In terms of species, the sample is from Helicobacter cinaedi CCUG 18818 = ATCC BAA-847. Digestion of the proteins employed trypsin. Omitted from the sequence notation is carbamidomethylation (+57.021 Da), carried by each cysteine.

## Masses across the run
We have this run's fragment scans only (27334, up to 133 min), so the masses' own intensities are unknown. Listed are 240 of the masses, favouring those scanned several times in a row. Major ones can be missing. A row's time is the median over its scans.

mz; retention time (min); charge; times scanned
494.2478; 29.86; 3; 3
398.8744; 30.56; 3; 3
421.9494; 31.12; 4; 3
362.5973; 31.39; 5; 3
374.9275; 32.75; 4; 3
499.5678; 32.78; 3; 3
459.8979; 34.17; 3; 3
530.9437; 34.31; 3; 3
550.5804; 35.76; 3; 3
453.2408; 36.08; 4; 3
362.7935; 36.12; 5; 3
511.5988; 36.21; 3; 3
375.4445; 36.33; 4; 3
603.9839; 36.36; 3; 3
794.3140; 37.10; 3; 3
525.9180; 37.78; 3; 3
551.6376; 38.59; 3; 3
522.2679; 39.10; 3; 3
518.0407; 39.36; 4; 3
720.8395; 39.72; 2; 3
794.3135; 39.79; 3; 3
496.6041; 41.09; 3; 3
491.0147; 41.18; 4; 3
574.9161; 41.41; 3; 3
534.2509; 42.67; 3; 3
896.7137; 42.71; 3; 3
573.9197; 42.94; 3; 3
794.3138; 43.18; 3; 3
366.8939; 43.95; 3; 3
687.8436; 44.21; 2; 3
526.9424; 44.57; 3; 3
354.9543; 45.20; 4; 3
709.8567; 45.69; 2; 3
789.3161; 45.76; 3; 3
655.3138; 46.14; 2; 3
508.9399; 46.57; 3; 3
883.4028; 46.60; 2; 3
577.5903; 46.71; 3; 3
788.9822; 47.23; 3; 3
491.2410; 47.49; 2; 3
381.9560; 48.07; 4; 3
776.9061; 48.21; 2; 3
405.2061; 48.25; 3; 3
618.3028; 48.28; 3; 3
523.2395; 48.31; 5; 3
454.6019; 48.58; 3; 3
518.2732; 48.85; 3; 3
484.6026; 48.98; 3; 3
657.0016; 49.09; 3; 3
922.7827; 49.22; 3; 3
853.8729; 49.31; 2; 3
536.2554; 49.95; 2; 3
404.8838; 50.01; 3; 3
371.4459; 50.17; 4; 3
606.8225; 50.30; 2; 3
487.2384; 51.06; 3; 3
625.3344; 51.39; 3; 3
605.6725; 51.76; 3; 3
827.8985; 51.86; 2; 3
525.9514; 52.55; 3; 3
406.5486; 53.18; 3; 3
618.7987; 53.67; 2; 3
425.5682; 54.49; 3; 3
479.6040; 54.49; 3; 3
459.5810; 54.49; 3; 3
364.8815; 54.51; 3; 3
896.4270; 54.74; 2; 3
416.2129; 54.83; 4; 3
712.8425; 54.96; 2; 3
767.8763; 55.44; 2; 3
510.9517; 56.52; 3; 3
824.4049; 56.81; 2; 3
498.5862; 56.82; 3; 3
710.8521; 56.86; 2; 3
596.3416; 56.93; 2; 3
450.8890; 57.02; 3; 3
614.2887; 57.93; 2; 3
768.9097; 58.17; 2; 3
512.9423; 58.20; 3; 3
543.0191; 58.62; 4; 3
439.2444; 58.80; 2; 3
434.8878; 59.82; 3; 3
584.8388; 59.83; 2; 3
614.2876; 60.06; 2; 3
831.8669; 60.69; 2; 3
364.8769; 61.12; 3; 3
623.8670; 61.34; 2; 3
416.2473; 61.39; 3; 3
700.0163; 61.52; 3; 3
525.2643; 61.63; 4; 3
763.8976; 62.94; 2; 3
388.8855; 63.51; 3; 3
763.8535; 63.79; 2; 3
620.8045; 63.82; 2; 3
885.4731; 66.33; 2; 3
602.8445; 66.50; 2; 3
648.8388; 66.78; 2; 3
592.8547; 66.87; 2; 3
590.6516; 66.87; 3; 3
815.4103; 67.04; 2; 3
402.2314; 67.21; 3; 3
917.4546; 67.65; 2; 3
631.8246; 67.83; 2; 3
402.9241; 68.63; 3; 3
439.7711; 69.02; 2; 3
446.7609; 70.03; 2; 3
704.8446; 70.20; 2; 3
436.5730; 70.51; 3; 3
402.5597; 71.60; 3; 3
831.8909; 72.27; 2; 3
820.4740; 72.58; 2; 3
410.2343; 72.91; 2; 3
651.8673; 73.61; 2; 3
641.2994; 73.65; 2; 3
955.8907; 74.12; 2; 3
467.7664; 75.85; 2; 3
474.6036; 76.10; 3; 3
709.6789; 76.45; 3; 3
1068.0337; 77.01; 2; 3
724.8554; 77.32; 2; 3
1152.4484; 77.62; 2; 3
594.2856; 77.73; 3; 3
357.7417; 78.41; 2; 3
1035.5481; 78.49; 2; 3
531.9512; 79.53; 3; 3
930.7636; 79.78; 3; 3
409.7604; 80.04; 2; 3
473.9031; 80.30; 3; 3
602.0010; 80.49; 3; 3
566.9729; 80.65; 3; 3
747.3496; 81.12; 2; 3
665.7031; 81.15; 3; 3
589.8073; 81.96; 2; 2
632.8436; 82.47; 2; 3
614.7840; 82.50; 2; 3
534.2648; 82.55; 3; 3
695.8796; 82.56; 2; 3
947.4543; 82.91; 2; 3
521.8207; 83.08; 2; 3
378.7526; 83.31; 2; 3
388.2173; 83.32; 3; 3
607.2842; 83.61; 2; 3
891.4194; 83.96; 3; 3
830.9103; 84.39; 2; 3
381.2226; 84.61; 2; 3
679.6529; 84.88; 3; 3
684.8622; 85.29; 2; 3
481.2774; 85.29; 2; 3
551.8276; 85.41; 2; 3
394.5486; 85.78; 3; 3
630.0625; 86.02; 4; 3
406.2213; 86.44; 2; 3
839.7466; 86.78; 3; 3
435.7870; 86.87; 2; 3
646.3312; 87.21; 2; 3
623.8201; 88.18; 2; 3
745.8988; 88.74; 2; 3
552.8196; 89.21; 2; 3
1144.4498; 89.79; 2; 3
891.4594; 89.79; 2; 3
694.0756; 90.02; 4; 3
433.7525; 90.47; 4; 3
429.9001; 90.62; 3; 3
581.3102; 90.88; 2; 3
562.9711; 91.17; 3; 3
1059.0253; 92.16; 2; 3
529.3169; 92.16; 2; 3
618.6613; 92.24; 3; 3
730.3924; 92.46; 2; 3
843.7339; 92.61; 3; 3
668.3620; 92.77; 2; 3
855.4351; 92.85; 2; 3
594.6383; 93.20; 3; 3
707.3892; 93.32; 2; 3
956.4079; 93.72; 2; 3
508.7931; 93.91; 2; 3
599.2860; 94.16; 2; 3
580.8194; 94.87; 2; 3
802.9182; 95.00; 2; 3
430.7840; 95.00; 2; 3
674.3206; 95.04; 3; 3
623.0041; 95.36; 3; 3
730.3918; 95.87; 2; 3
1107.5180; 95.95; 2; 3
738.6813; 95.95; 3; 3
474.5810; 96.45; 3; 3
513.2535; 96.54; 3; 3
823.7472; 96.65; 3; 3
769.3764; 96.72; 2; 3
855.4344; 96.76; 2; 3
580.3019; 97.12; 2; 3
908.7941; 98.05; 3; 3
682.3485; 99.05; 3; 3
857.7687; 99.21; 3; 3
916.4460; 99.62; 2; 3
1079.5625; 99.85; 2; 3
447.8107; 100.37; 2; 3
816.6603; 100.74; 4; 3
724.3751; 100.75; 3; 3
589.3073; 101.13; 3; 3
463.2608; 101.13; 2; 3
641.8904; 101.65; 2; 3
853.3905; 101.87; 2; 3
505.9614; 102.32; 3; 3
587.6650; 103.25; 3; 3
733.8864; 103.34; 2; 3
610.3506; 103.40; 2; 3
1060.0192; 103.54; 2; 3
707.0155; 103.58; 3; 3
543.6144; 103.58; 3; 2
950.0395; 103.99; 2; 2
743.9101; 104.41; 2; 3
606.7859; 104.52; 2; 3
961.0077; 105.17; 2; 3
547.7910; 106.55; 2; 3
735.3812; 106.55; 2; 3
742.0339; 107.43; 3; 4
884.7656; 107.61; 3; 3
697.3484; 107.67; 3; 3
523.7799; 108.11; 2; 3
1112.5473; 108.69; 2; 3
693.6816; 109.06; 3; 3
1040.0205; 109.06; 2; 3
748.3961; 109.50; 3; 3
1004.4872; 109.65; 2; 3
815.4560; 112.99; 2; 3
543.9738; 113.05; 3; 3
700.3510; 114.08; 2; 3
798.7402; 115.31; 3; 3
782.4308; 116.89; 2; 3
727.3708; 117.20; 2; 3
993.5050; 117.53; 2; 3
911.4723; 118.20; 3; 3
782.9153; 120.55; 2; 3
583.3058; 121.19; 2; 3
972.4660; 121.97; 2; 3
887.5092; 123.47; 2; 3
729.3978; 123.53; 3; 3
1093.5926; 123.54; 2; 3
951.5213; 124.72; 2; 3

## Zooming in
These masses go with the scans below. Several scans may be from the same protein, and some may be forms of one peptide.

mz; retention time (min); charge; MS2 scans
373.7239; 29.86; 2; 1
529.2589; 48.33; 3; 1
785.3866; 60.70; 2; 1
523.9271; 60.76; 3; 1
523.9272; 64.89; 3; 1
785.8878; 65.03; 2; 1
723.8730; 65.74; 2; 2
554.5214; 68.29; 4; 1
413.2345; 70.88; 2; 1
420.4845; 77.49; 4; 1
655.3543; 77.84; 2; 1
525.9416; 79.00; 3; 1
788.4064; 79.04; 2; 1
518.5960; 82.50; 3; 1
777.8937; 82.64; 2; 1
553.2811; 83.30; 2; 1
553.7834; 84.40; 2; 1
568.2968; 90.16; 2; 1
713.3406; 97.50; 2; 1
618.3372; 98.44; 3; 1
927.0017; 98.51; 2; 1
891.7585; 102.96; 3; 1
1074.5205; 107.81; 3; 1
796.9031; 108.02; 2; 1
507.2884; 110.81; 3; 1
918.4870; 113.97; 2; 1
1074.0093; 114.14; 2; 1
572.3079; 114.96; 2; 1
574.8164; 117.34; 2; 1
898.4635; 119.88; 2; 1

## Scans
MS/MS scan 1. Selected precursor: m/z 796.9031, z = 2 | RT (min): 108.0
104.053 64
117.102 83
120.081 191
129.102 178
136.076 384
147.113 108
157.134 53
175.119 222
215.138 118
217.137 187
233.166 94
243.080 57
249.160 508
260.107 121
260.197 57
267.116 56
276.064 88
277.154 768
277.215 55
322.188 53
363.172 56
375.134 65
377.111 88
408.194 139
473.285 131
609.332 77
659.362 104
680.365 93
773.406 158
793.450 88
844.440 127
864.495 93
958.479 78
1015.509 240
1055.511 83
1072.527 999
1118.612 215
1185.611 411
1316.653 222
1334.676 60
Sequence: LYMIGGNANWANIR
Confidence: secure, 99%
Fragment assignments: immonium M (104.05); immonium Y (136.08); y1 (175.12); a2 (249.16); b2 (277.15); b3 (408.19); y4 (473.29); y5 (659.36); y6 (773.41); y7 (844.44); y8 (958.48); y9 (1015.51); y10-NH3 (1055.51); y10 (1072.53); y11 (1185.61); y12 (1316.65)

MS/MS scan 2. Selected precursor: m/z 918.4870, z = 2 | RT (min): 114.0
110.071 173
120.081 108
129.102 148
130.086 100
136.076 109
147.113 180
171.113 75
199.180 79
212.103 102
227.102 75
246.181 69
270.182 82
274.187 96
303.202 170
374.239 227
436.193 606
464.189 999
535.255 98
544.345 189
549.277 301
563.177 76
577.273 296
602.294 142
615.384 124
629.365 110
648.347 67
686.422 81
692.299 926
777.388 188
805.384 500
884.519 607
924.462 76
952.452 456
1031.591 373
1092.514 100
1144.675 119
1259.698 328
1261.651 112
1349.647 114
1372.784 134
Sequence: [Gln->pyro-Glu]-QTGGHIDIFPTAAGLAGVK
Confidence: secure, 99%
Fragment assignments: immonium H (110.07); immonium F (120.08); y1-H2O (129.10); y1-NH3 (130.09); y1 (147.11); internal GL (171.11); y2 (246.18); y3 (303.20); y4 (374.24); a5 (436.19); b5 (464.19); y6 (544.35); a6 (549.28); b6 (577.27); b12-H2O^2+ (602.29); y7 (615.38); y8 (686.42); b7 (692.30); a8 (777.39); b8 (805.38); y10 (884.52); a9 (924.46); b9 (952.45); y11 (1031.59); y12 (1144.68); y13 (1259.70); b14 (1349.65); y14 (1372.78)

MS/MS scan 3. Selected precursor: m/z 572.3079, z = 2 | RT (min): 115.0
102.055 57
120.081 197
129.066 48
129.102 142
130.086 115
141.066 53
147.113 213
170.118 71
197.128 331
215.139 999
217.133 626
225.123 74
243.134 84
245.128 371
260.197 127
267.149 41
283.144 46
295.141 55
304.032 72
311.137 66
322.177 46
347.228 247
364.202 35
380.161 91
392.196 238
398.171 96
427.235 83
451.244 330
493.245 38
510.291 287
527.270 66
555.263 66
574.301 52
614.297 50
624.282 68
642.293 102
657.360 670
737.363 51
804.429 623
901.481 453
Sequence: ELPFFYSLK
Confidence: secure, 99%
Fragment assignments: a1 (102.06); immonium F (120.08); y1-H2O (129.10); y1-NH3 (130.09); y1 (147.11); a2 (215.14); internal PF-CO (217.13); b2-H2O (225.12); b2 (243.13); internal PF (245.13); y2 (260.20); internal FF-CO (267.15); internal FY-CO (283.14); internal FF (295.14); internal FY (311.14); b3-H2O (322.18); y3 (347.23); internal FYS-H2O (380.16); internal PFF (392.20); internal FYS (398.17); y7^2+ (451.24); y4 (510.29); internal PFFY (555.26); internal PFFYS (642.29); y5 (657.36); y6 (804.43); y7 (901.48)

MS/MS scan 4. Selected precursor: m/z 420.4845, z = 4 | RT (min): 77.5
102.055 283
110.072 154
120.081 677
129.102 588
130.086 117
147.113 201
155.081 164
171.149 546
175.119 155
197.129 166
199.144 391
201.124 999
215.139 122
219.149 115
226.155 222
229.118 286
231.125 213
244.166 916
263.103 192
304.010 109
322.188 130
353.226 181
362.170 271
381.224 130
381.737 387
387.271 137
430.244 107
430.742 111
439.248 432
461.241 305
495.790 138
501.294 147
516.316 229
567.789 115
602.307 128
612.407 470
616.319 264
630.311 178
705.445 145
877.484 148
Sequence: no confident match

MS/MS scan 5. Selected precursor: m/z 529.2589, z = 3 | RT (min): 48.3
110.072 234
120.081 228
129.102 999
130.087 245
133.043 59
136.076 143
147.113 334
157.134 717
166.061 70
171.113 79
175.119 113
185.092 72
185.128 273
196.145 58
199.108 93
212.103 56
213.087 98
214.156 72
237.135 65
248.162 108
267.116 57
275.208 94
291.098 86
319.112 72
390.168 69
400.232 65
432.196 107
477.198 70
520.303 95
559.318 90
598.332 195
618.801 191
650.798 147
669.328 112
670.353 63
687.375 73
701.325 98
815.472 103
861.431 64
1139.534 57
Sequence: AITPDYM[Oxidation]M[Oxidation]NELKK
Confidence: probable, 90%
Fragment assignments: y1-H2O (129.10); y1-NH3 (130.09); immonium Y (136.08); y1 (147.11); a2 (157.13); b2 (185.13); y2 (275.21); internal TPDY (477.20); y10-CH4SO^2+ (618.80); y10^2+ (650.80); y11-CH4SO^2+ (669.33); y11^2+ (701.33); y9-CH4SO (1139.53)

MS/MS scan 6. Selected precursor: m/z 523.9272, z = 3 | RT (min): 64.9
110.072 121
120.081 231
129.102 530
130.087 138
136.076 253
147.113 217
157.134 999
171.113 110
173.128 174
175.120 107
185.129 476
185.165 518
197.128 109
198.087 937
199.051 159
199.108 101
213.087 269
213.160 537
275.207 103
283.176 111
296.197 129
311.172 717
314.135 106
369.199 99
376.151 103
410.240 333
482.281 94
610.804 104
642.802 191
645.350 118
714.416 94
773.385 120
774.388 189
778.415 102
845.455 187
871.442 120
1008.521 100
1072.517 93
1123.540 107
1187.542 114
Compared with scan 5, this peptide measures about 16.00 Da lighter. Shared peaks include that scan's b2, y1 and y2. Shifted by that mass, divided by the ion's charge: scan 5's y10^2+ to 642.80.
Sequence: AITPDYMM[Oxidation]NELKK
Confidence: probable, 95%
Fragment assignments: y1-H2O (129.10); y1-NH3 (130.09); immonium Y (136.08); y1 (147.11); a2 (157.13); b2 (185.13); y2 (275.21); internal TPD (314.14); internal PDY (376.15); y10-CH4SO^2+ (610.80); y10^2+ (642.80); y6-CH4SO (714.42); y6 (778.42); y7-CH4SO (845.46); y8-CH4SO (1008.52); y8 (1072.52); y9-CH4SO (1123.54); y9 (1187.54)
Likely co-fragmented peptide: HFNISTPEYLGHR, charge 3, m/z 524.26; its peaks: y1 (175.12); y3 (369.20); y4 (482.28); y5 (645.35); y6 (774.39); y7 (871.44)

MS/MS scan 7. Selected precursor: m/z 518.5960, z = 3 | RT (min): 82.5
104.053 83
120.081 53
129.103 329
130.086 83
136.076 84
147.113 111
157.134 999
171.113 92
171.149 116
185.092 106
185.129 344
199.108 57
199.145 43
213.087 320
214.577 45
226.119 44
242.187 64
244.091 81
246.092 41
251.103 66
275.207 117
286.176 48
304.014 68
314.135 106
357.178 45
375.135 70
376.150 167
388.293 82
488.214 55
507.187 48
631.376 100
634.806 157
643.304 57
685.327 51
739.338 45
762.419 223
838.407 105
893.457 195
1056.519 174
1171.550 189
Compared with scan 6, the neutral mass is about 15.99 Da lighter. Recurring here: scan 6's b2, y1 and y2. Moved by the same mass, divided by the ion's charge: that scan's y6 to 762.42, y8 to 1056.52, y9 to 1171.55, y10^2+ to 634.81.
Sequence: AITPDYMMNELKK
Confidence: secure, 99%
Fragment assignments: immonium M (104.05); y1-H2O (129.10); y1-NH3 (130.09); immonium Y (136.08); y1 (147.11); a2 (157.13); internal TP-CO (171.11); internal PD-CO (185.09); b2 (185.13); internal TP (199.11); internal PD (213.09); internal LK (242.19); internal NE (244.09); internal MN (246.09); y2 (275.21); b3 (286.18); internal TPD (314.14); internal NEL (357.18); internal MNE (375.14); internal PDY (376.15); y3 (388.29); internal MNEL (488.21); internal PDYM (507.19); y5 (631.38); y10^2+ (634.81); b6-H2O (643.30); y11^2+ (685.33); y6 (762.42); y7 (893.46); y8 (1056.52); y9 (1171.55)

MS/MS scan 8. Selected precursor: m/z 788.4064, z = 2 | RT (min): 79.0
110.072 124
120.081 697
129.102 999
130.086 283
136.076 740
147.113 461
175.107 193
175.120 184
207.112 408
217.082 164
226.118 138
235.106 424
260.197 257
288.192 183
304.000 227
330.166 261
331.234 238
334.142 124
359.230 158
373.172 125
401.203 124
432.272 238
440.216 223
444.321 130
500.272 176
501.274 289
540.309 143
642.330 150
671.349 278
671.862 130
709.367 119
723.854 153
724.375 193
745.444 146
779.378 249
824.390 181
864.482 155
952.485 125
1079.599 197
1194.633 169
Sequence: YAFDSKQEYLALK
Confidence: secure, 99%
Fragment assignments: immonium F (120.08); y1-H2O (129.10); y1-NH3 (130.09); immonium Y (136.08); y1 (147.11); a2 (207.11); b2 (235.11); y2 (260.20); y3 (331.23); internal AFD (334.14); y4 (444.32); y9^2+ (540.31); y11^2+ (671.35); y7 (864.48); y9 (1079.60); y10 (1194.63)

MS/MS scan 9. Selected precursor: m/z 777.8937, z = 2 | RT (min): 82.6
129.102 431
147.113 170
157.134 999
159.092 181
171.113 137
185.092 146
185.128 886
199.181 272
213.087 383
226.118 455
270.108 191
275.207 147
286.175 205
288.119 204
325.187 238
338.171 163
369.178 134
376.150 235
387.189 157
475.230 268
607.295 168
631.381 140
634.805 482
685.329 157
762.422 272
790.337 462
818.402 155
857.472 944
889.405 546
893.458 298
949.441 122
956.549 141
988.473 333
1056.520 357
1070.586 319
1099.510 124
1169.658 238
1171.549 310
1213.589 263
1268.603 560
Sequence: AITPDYMMNELKK at M+1
Confidence: secure, 99%
Fragment assignments: y1-H2O (129.10); y1 (147.11); a2 (157.13); internal PD-CO (185.09); b2 (185.13); internal PD (213.09); y2 (275.21); b3 (286.18); internal PDY (376.15); y5 (631.38); y10^2+ (634.81); y11^2+ (685.33); y6 (762.42); y7 (893.46); y8 (1056.52); y9 (1171.55); y10 (1268.60)

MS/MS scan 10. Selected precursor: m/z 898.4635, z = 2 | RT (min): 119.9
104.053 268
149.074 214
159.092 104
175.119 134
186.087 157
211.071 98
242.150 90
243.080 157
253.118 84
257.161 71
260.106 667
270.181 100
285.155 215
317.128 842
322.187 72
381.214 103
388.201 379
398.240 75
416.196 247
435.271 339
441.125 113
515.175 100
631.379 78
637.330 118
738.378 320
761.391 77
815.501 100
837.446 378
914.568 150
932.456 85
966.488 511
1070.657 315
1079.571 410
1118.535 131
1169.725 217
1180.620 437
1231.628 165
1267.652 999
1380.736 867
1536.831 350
Sequence: MQGVLSTLEVTSDIFR
Confidence: secure, 99%
Fragment assignments: immonium M (104.05); y1 (175.12); internal QG (186.09); b2-NH3 (243.08); b2 (260.11); internal GVL (270.18); internal QGV (285.16); b3 (317.13); y2 (322.19); a4 (388.20); internal QGVL (398.24); b4 (416.20); y3 (435.27); y5 (637.33); y6 (738.38); y7 (837.45); y8 (966.49); y9 (1079.57); y10 (1180.62); y11 (1267.65); y12 (1380.74); y14 (1536.83)

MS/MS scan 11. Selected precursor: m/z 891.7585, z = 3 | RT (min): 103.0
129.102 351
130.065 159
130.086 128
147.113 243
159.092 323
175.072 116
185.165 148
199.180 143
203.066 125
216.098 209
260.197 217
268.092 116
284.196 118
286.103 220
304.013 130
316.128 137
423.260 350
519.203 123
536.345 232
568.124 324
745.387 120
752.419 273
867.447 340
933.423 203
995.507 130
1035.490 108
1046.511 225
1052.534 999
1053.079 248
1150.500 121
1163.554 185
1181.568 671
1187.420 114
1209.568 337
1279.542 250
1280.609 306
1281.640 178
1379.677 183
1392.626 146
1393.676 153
Sequence: DSTNTESTKWELVEGQDSELYLK at M+1
Confidence: secure, 99%
Fragment assignments: y1-H2O (129.10); y1-NH3 (130.09); y1 (147.11); immonium W (159.09); a2 (175.07); b2 (203.07); internal TN (216.10); y2 (260.20); b3-H2O (286.10); internal WE (316.13); y3 (423.26); b5 (519.20); y4 (536.35); y6 (752.42); y7 (867.45); y8 (995.51); y9-NH3 (1035.49); y9 (1052.53); b10 (1150.50); y10-H2O (1163.55); y10 (1181.57); b11 (1279.54); b12 (1392.63)

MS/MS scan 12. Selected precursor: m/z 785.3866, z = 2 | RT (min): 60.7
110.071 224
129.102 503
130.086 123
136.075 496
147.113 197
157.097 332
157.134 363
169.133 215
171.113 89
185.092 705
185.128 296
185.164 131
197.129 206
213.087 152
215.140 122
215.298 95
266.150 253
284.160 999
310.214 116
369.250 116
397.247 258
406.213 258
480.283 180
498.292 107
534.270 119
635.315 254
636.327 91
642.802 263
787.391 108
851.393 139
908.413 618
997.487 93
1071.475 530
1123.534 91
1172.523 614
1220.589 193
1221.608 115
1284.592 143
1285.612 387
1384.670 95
Sequence: SPVLTYGSETQCVK at M+1
Confidence: probable, 90%
Fragment assignments: y1-H2O (129.10); y1-NH3 (130.09); immonium Y (136.08); y1 (147.11); a2 (157.10); internal PV-CO (169.13); b2 (185.09); internal PV (197.13); internal LT (215.14); b3-H2O (266.15); b3 (284.16); internal PVL (310.21); a4 (369.25); b4 (397.25); y3 (406.21); b5-H2O (480.28); b5 (498.29); y4 (534.27); y5 (635.32); b8-H2O (787.39); y7 (851.39); y8 (908.41); y9 (1071.48); y10 (1172.52); y11 (1285.61); y12 (1384.67)

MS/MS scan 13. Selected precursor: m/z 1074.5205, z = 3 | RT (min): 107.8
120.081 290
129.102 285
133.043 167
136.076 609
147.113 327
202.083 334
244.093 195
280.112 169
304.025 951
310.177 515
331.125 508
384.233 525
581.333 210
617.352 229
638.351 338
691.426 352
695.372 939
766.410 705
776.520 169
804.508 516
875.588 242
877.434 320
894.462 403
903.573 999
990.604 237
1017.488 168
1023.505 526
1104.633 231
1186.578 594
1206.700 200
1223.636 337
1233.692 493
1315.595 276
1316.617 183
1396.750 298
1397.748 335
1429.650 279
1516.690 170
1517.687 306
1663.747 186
Sequence: LNRPPLLVSNEYCFSNEYEQAGGGTLYK at M+2
Confidence: secure, 99%
Fragment assignments: immonium F (120.08); y1-H2O (129.10); immonium C(cam) (133.04); immonium Y (136.08); y1 (147.11); internal SN (202.08); internal NE (244.09); y2 (310.18); internal SNE (331.13); b3 (384.23); y5 (581.33); b11^2+ (617.35); y6 (638.35); b6 (691.43); y7 (695.37); y8 (766.41); b7 (804.51); y9-NH3 (877.43); y9 (894.46); b8 (903.57); b9 (990.60); b17^2+ (1017.49); y10 (1023.51); b10 (1104.63); y11 (1186.58); b11 (1233.69); y12 (1315.60); b12 (1396.75); b12 isotope (1397.75); y13 (1429.65); y14 (1516.69); y14 isotope (1517.69); y15 (1663.75)

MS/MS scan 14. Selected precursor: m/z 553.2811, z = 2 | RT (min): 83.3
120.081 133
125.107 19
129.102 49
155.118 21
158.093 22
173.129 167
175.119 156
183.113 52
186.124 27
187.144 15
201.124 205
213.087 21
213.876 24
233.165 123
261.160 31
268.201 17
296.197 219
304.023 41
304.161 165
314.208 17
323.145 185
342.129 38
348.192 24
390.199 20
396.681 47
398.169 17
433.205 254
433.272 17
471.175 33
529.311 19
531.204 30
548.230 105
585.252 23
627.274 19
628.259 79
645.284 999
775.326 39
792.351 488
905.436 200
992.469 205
Sequence: LSIFPDEER
Confidence: secure, 99%
Fragment assignments: immonium F (120.08); y1-NH3 (158.09); a2 (173.13); y1 (175.12); b2-H2O (183.11); b2 (201.12); internal PD (213.09); internal IF-CO (233.17); internal IF (261.16); b3-H2O (296.20); y2 (304.16); b3 (314.21); y5^2+ (323.15); internal PDE (342.13); internal SIF (348.19); y6^2+ (396.68); y3 (433.21); internal PDEE (471.18); y4-NH3 (531.20); y4 (548.23); y5-H2O (627.27); y5-NH3 (628.26); y5 (645.28); y6-NH3 (775.33); y6 (792.35); y7 (905.44); y8 (992.47)

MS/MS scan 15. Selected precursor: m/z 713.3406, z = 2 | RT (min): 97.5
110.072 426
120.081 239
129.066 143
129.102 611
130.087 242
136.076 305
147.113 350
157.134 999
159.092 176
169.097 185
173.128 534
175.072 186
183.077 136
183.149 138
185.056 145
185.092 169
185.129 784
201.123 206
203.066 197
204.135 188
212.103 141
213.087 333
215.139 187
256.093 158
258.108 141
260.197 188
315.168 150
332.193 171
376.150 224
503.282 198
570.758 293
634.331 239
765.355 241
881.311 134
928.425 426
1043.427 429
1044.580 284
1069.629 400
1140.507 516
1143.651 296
Relative to scan 7, the neutral mass is about 128.10 Da lighter. Shared peaks include that scan's b2 and y1. Moved by the same mass, divided by the ion's charge: scan 7's y3 to 260.20 (y2 here), y5 to 503.28 (y4 here), y8 to 928.43 (y7 here), y10^2+ to 570.76 (y9^2+ here).
Sequence: AITPDYMMNELK
Confidence: secure, 99%
Fragment assignments: y1-H2O (129.10); y1-NH3 (130.09); immonium Y (136.08); y1 (147.11); a2 (157.13); internal PD-CO (185.09); b2 (185.13); internal PD (213.09); internal IT (215.14); y2 (260.20); internal PDY (376.15); y4 (503.28); y9^2+ (570.76); y7 (928.43); y9 (1140.51)

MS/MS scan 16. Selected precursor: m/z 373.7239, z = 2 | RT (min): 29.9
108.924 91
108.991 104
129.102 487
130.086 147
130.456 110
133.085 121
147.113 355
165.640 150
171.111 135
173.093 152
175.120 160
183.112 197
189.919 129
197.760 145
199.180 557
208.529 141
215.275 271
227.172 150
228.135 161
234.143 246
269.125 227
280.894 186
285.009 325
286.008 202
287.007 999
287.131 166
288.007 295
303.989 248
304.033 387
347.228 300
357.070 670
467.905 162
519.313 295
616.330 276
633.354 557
Sequence: INATLSK
Confidence: secure, 99%
Fragment assignments: y1-H2O (129.10); y1-NH3 (130.09); y1 (147.11); b2 (228.14); y2 (234.14); y3 (347.23); y5 (519.31); y6-NH3 (616.33); y6 (633.35)

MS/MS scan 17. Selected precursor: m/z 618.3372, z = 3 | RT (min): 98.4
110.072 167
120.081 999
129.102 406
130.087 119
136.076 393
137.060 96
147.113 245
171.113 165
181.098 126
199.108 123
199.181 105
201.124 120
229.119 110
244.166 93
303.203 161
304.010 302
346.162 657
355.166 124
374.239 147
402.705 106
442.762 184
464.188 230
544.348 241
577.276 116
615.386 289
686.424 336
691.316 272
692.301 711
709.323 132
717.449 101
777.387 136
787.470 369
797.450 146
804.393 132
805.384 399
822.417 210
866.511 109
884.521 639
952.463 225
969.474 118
Against scan 2, this peptide measures about 17.03 Da heavier. Shared peaks include that scan's y1, y3, y4, y6, y7, y8 and y10. Shifted by that mass: scan 2's b7 to 709.32, b8 to 822.42, b9 to 969.47.
Sequence: QTGGHIDIFPTAAGLAGVK
Confidence: secure, 99%
Fragment assignments: immonium H (110.07); immonium F (120.08); y1-H2O (129.10); y1-NH3 (130.09); y1 (147.11); internal GL (171.11); internal PT-H2O (181.10); internal PT (199.11); internal ID-CO (201.12); internal ID (229.12); y5^2+ (244.17); y3 (303.20); b7-H2O^2+ (346.16); b7^2+ (355.17); y4 (374.24); b8-H2O^2+ (402.71); y10^2+ (442.76); b5-NH3 (464.19); y6 (544.35); b6-NH3 (577.28); y7 (615.39); y8 (686.42); b7-H2O (691.32); b7-NH3 (692.30); b7 (709.32); y9 (787.47); b8-H2O (804.39); b8-NH3 (805.38); b8 (822.42); y10-H2O (866.51); y10 (884.52); b9-NH3 (952.46); b9 (969.47)

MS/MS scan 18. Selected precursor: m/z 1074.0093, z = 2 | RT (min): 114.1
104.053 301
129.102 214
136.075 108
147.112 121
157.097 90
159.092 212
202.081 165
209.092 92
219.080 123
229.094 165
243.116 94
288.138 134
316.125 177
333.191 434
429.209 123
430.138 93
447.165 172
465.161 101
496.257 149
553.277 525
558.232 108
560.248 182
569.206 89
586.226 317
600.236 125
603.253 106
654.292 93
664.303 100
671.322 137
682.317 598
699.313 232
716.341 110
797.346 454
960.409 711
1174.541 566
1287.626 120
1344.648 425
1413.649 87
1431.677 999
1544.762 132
Sequence: GVMSNNISGLTIYDEGYWK
Confidence: secure, 99%
Fragment assignments: immonium M (104.05); a2 (129.10); immonium Y (136.08); y1 (147.11); b2 (157.10); immonium W (159.09); internal SN (202.08); internal MS (219.08); internal NN (229.09); b3 (288.14); internal SNN (316.13); y2 (333.19); internal SNNI (429.21); internal MSNN (447.17); internal YDEG (465.16); y3 (496.26); y4 (553.28); b6-NH3 (586.23); b6 (603.25); y5-H2O (664.30); y5 (682.32); b7-NH3 (699.31); b7 (716.34); y6 (797.35); y7 (960.41); y9 (1174.54); y10 (1287.63); y11 (1344.65); y12 (1431.68); y13 (1544.76)

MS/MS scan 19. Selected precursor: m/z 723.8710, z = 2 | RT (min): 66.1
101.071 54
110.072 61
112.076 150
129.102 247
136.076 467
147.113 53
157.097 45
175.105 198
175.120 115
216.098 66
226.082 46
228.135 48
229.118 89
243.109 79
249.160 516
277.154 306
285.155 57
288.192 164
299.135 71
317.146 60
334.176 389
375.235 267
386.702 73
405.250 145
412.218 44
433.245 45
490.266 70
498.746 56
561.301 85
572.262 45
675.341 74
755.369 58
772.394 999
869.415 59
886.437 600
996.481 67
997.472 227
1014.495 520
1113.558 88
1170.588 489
Sequence: YLGVQNPNADSIR
Confidence: secure, 99%
Fragment assignments: immonium Q (101.07); internal GV-CO (129.10); immonium Y (136.08); internal GV (157.10); y1 (175.12); internal VQ (228.14); internal QN (243.11); a2 (249.16); b2 (277.15); internal GVQ (285.16); b3 (334.18); y3 (375.24); y7^2+ (386.70); a4 (405.25); b4 (433.25); y4 (490.27); y9-H2O^2+ (498.75); b5 (561.30); b6 (675.34); b7-NH3 (755.37); b7 (772.39); b8-NH3 (869.42); b8 (886.44); y9-H2O (996.48); y9-NH3 (997.47); y9 (1014.50); y10 (1113.56); y11 (1170.59)

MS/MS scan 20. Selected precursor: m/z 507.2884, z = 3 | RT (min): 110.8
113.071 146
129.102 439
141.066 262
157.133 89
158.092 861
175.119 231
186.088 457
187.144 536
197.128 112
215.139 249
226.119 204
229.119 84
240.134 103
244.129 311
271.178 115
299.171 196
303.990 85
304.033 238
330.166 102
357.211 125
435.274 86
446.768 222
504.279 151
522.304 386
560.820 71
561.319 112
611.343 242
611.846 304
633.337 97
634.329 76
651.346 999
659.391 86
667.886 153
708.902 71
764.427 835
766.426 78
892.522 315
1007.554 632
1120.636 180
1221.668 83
Sequence: NALTLDKIESFIR
Confidence: secure, 99%
Fragment assignments: a2 (158.09); y1 (175.12); b2 (186.09); internal LT-CO (187.14); internal LT-H2O (197.13); internal LT (215.14); internal LD (229.12); internal DK (244.13); a3 (271.18); b3 (299.17); internal TLD (330.17); internal LDK (357.21); y3 (435.27); y7^2+ (446.77); y8^2+ (504.28); y4 (522.30); y9^2+ (560.82); y10^2+ (611.34); y10^2+ isotope (611.85); y5-H2O (633.34); y5-NH3 (634.33); y5 (651.35); y11^2+ (667.89); y6 (764.43); y7 (892.52); y8 (1007.55); y9 (1120.64); y10 (1221.67)

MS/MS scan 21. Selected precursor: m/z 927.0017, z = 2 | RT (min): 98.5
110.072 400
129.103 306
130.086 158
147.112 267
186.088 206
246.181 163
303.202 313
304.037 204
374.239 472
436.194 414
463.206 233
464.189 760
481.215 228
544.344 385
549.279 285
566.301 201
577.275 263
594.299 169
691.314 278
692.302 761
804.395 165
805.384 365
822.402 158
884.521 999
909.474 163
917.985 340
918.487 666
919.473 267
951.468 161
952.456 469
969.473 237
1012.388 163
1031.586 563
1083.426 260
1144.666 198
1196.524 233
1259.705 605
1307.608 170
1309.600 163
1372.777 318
The same neutral mass as scan 17, in a different charge state and at about the same time. Shared peaks include that scan's b8, b9, y1, y3, y4, y6 and y10.
Sequence: QTGGHIDIFPTAAGLAGVK
Confidence: secure, 99%
Fragment assignments: immonium H (110.07); y1-H2O (129.10); y1-NH3 (130.09); y1 (147.11); y2 (246.18); y3 (303.20); y4 (374.24); b5-H2O (463.21); b5-NH3 (464.19); b5 (481.22); y6 (544.34); a6 (566.30); b6-NH3 (577.28); b6 (594.30); b7-H2O (691.31); b7-NH3 (692.30); b8-H2O (804.40); b8-NH3 (805.38); b8 (822.40); y10 (884.52); precursor-H2O^2+ (917.99); precursor-NH3^2+ (918.49); b9-H2O (951.47); b9-NH3 (952.46); b9 (969.47); y11 (1031.59); y12 (1144.67); y13 (1259.71); y14 (1372.78)

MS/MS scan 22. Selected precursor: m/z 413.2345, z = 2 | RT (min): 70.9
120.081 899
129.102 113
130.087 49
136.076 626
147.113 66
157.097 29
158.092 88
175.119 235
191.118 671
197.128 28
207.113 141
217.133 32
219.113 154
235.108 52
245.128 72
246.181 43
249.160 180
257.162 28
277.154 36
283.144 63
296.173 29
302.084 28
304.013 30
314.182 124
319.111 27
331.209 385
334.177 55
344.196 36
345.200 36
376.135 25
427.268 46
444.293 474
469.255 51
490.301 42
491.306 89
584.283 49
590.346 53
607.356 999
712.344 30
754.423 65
Sequence: AFYIGVR
Confidence: secure, 99%
Fragment assignments: immonium F (120.08); internal GV-CO (129.10); immonium Y (136.08); internal GV (157.10); y1-NH3 (158.09); y1 (175.12); a2 (191.12); b2 (219.11); internal YI-CO (249.16); y2-NH3 (257.16); internal YI (277.15); y3-NH3 (314.18); y3 (331.21); internal YIG (334.18); y4-NH3 (427.27); y4 (444.29); y5 (607.36); y6 (754.42)

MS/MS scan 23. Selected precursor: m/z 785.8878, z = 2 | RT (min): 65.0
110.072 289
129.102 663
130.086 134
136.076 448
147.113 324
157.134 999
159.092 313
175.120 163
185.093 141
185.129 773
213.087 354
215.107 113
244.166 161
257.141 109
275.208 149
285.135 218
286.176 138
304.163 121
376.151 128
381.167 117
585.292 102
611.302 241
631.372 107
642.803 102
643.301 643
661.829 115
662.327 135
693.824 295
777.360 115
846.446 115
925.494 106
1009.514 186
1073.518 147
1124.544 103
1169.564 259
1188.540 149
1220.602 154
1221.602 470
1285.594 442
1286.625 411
Against scan 6, this peptide measures about 1.00 Da heavier. Shared peaks include that scan's b2, y1 and y2. Moved by the same mass, divided by the ion's charge: that scan's y8 to 1073.52, y9 to 1188.54, y10^2+ to 643.30.
Sequence: AITPDYMM[Oxidation]N[Deamidated]ELKK
Confidence: favoured, 65%
Fragment assignments: y1-H2O (129.10); y1-NH3 (130.09); immonium Y (136.08); y1 (147.11); a2 (157.13); internal PD-CO (185.09); b2 (185.13); internal PD (213.09); y2 (275.21); b3 (286.18); y10-CH4SO^2+ (611.30); y10^2+ (643.30); y11-CH4SO^2+ (661.83); y11-CH4SO^2+ isotope (662.33); y11^2+ (693.82); precursor-NH3^2+ (777.36); y7-CH4SO (846.45); y8-CH4SO (1009.51); y8 (1073.52); y9-CH4SO (1124.54); y9 (1188.54); y10-CH4SO (1221.60); y10 (1285.59)

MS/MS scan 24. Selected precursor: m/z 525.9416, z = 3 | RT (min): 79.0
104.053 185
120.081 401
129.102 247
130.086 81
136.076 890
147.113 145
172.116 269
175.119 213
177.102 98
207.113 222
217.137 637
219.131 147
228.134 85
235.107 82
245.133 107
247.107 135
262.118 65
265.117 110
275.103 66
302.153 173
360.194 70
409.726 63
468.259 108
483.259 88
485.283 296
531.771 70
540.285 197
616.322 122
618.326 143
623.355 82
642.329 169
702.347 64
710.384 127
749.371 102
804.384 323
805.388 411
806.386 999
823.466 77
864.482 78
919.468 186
Same neutral mass as scan 8, at another charge and at about the same time. Shared peaks include scan 8's b2, y1 and y7.
Sequence: YAFDSKQEYLALK
Confidence: probable, 90%
Fragment assignments: immonium F (120.08); y1-H2O (129.10); y1-NH3 (130.09); immonium Y (136.08); y1 (147.11); a2 (207.11); b2 (235.11); y7 (864.48)
Likely co-fragmented peptide: MLGMMPNVR, charge 2, m/z 524.76; its peaks: y1 (175.12); b2 (245.13); b3 (302.15); y4 (485.28); y5 (616.32); y7 (804.38)

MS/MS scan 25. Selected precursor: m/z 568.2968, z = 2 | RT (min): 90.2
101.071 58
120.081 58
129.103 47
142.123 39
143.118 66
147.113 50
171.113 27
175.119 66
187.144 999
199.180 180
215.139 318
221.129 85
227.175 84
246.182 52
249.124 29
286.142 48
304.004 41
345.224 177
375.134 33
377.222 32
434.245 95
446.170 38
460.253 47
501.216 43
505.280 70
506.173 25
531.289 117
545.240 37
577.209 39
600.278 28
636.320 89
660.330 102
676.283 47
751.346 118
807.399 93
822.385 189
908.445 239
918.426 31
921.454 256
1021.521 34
Sequence: TIVADMAGMVK
Confidence: secure, 99%
Fragment assignments: y1-H2O (129.10); internal VA-CO (143.12); y1 (147.11); internal VA (171.11); a2 (187.14); b2 (215.14); y2 (246.18); internal VAD (286.14); internal DMAG (375.13); y3 (377.22); y4 (434.25); y5 (505.28); y6 (636.32); y7 (751.35); y8 (822.39); y9 (921.45)

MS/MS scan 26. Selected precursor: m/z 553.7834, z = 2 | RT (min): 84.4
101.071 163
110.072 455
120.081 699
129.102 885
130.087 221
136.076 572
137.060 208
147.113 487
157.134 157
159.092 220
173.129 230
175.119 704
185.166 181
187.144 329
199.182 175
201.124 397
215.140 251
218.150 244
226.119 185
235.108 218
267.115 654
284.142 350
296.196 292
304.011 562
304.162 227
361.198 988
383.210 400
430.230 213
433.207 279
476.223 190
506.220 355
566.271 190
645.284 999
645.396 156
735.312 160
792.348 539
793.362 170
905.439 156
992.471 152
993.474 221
Sequence: LSIFPDEER at M+1
Confidence: secure, 99%
Fragment assignments: immonium F (120.08); a2 (173.13); y1 (175.12); b2 (201.12); b3-H2O (296.20); y2 (304.16); y3 (433.21); y5 (645.28); y6 (792.35); y7 (905.44); y8 (992.47); y8 isotope (993.47)

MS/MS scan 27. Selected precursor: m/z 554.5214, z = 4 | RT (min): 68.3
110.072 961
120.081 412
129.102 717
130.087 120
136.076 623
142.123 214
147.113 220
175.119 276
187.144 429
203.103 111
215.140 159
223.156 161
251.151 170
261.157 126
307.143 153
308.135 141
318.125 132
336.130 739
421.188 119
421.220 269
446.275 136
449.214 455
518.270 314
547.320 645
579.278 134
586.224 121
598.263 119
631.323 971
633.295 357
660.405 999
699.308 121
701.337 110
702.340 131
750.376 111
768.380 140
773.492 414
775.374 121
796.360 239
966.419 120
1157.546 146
Sequence: LTESMHIFVSNSTHPINCK
Confidence: secure, 99%
Fragment assignments: immonium H (110.07); immonium F (120.08); y1-H2O (129.10); y1-NH3 (130.09); y1 (147.11); a2 (187.14); b2 (215.14); y2 (307.14); y3 (421.19); y10^2+ (579.28); y5 (631.32); b6 (699.31); y18^3+ (701.34); y12^2+ (702.34); y13-NH3^2+ (750.38); y6 (768.38); y10 (1157.55)

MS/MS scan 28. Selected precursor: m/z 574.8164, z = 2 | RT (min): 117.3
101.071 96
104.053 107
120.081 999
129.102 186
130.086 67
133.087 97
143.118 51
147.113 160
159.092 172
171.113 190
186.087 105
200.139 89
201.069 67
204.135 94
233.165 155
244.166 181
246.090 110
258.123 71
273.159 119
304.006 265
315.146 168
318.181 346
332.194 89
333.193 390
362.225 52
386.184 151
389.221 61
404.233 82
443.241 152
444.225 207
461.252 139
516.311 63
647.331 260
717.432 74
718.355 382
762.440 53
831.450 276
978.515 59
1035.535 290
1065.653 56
Sequence: IGFLAWQWK
Confidence: secure, 99%
Fragment assignments: immonium Q (101.07); immonium F (120.08); y1-H2O (129.10); y1-NH3 (130.09); a2 (143.12); y1 (147.11); immonium W (159.09); b2 (171.11); internal AW (258.12); internal WQ (315.15); b3 (318.18); internal FLA (332.19); y2 (333.19); internal AWQ (386.18); internal GFLA (389.22); y3-H2O (443.24); y3-NH3 (444.23); y3 (461.25); y4 (647.33); y5 (718.36); y6 (831.45); y7 (978.52); y8 (1035.54)

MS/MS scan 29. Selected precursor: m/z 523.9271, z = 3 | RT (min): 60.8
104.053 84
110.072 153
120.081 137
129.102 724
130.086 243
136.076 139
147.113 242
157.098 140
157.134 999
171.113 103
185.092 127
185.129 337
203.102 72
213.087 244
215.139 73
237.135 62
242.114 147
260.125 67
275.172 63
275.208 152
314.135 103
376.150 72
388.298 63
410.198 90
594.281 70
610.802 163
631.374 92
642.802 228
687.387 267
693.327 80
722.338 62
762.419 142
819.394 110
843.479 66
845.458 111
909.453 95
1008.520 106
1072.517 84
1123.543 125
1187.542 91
The same precursor as scan 6, but 4 min earlier. A modification may sit on another residue here, which would move the fragments between the two sites. Recurring here: that scan's b2, y1, y2, y8, y9 and y10^2+.
Sequence: AITPDYM[Oxidation]MNELKK
Confidence: probable, 95%
Fragment assignments: immonium M (104.05); y1-H2O (129.10); y1-NH3 (130.09); immonium Y (136.08); y1 (147.11); a2 (157.13); internal PD-CO (185.09); b2 (185.13); internal PD (213.09); internal IT (215.14); y2 (275.21); internal TPD (314.14); internal PDY (376.15); y9^2+ (594.28); y10-CH4SO^2+ (610.80); y5 (631.37); y10^2+ (642.80); y11^2+ (693.33); y6 (762.42); y7-CH4SO (845.46); y7 (909.45); y8-CH4SO (1008.52); y8 (1072.52); y9-CH4SO (1123.54); y9 (1187.54)

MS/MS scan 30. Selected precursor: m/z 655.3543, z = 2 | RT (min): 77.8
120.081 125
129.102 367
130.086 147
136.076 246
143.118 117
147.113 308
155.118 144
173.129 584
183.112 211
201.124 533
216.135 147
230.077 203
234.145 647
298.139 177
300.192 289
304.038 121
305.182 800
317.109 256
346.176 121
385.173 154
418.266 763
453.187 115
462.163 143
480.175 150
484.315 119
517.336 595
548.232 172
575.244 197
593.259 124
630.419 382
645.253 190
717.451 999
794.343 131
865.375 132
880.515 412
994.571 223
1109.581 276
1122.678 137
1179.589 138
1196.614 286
Sequence: LSDNYSIVIASK
Confidence: secure, 99%
Fragment assignments: y1-H2O (129.10); y1-NH3 (130.09); immonium Y (136.08); y1 (147.11); a2 (173.13); b2-H2O (183.11); b2 (201.12); y2-H2O (216.14); internal DN (230.08); y2 (234.15); b3-H2O (298.14); internal SIV (300.19); y3 (305.18); internal SDN (317.11); y4 (418.27); internal SDNY (480.18); y5 (517.34); b5-H2O (575.24); b5 (593.26); y6 (630.42); y7 (717.45); y8 (880.52); y10 (1109.58); y11-NH3 (1179.59); y11 (1196.61)

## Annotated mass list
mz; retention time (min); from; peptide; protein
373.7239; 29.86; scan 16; INATLSK; ftsX
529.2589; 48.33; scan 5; AITPDYM[Oxidation]M[Oxidation]NELKK; ftsX
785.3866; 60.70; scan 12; SPVLTYGSETQCVK at M+1; -
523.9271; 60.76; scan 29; AITPDYM[Oxidation]MNELKK; ftsX
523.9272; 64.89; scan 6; AITPDYMM[Oxidation]NELKK; ftsX
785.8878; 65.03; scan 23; AITPDYMM[Oxidation]N[Deamidated]ELKK (uncertain); ftsX, if the peptide is right
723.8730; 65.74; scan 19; YLGVQNPNADSIR; Sulfatase (A0AAI8MLP6)
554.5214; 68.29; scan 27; LTESMHIFVSNSTHPINCK; Hemerythrin HHE cation binding domain protein (A0AAI8MM78)
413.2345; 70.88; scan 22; AFYIGVR; Sulfatase (A0AAI8MLP6)
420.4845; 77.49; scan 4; unlabelled; -
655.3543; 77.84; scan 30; LSDNYSIVIASK; ftsX
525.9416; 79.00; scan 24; YAFDSKQEYLALK; Sulfatase (A0AAI8MLP6)
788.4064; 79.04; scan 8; YAFDSKQEYLALK; Sulfatase (A0AAI8MLP6)
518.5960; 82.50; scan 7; AITPDYMMNELKK; ftsX
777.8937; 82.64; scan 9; AITPDYMMNELKK at M+1; ftsX
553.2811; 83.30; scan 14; LSIFPDEER; ftsX
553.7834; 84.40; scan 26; LSIFPDEER at M+1; ftsX
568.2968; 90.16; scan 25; TIVADMAGMVK; Hemerythrin HHE cation binding domain protein (A0AAI8MM78)
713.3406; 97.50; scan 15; AITPDYMMNELK; ftsX
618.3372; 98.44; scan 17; QTGGHIDIFPTAAGLAGVK; Sulfatase (A0AAI8MLP6)
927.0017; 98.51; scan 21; QTGGHIDIFPTAAGLAGVK; Sulfatase (A0AAI8MLP6)
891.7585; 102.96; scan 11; DSTNTESTKWELVEGQDSELYLK at M+1; Sulfatase (A0AAI8MLP6)
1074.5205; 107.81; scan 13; LNRPPLLVSNEYCFSNEYEQAGGGTLYK at M+2; Sulfatase (A0AAI8MLP6)
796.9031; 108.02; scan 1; LYMIGGNANWANIR; Sulfatase (A0AAI8MLP6)
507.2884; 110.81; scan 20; NALTLDKIESFIR; ftsX
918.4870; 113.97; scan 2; [Gln->pyro-Glu]-QTGGHIDIFPTAAGLAGVK; Sulfatase (A0AAI8MLP6)
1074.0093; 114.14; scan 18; GVMSNNISGLTIYDEGYWK; Sulfatase (A0AAI8MLP6)
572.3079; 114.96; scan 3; ELPFFYSLK; ftsX
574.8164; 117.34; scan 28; IGFLAWQWK; Sulfatase (A0AAI8MLP6)
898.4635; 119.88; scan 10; MQGVLSTLEVTSDIFR; ftsX

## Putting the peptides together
- Scans 1, 2, 8, 11, 13, 17, 18, 19, 21, 22, 24 and 28: 9 peptides of Sulfatase (HCBAA847_0006, A0AAI8MLP6). These scans cover residues 26-34, 47-53, 250-262, 367-399, 463-475, 546-564, 590-617 and 622-644 of its 678 residues.
- Scans 3, 5, 6, 7, 9, 10, 14, 15, 16, 20, 26, 29 and 30: 8 peptides of Cell division protein (ftsX, A0AAI8MP00). These scans cover residues 38-62, 69-81, 94-111, 115-121 and 224-239 of its 269 residues. Scan 23 may belong here too.
- Scans 25 and 27: 2 peptides of Hemerythrin HHE cation binding domain protein (HCBAA847_0857, A0AAI8MM78). These scans cover residues 82-92 and 158-176 of its 188 residues.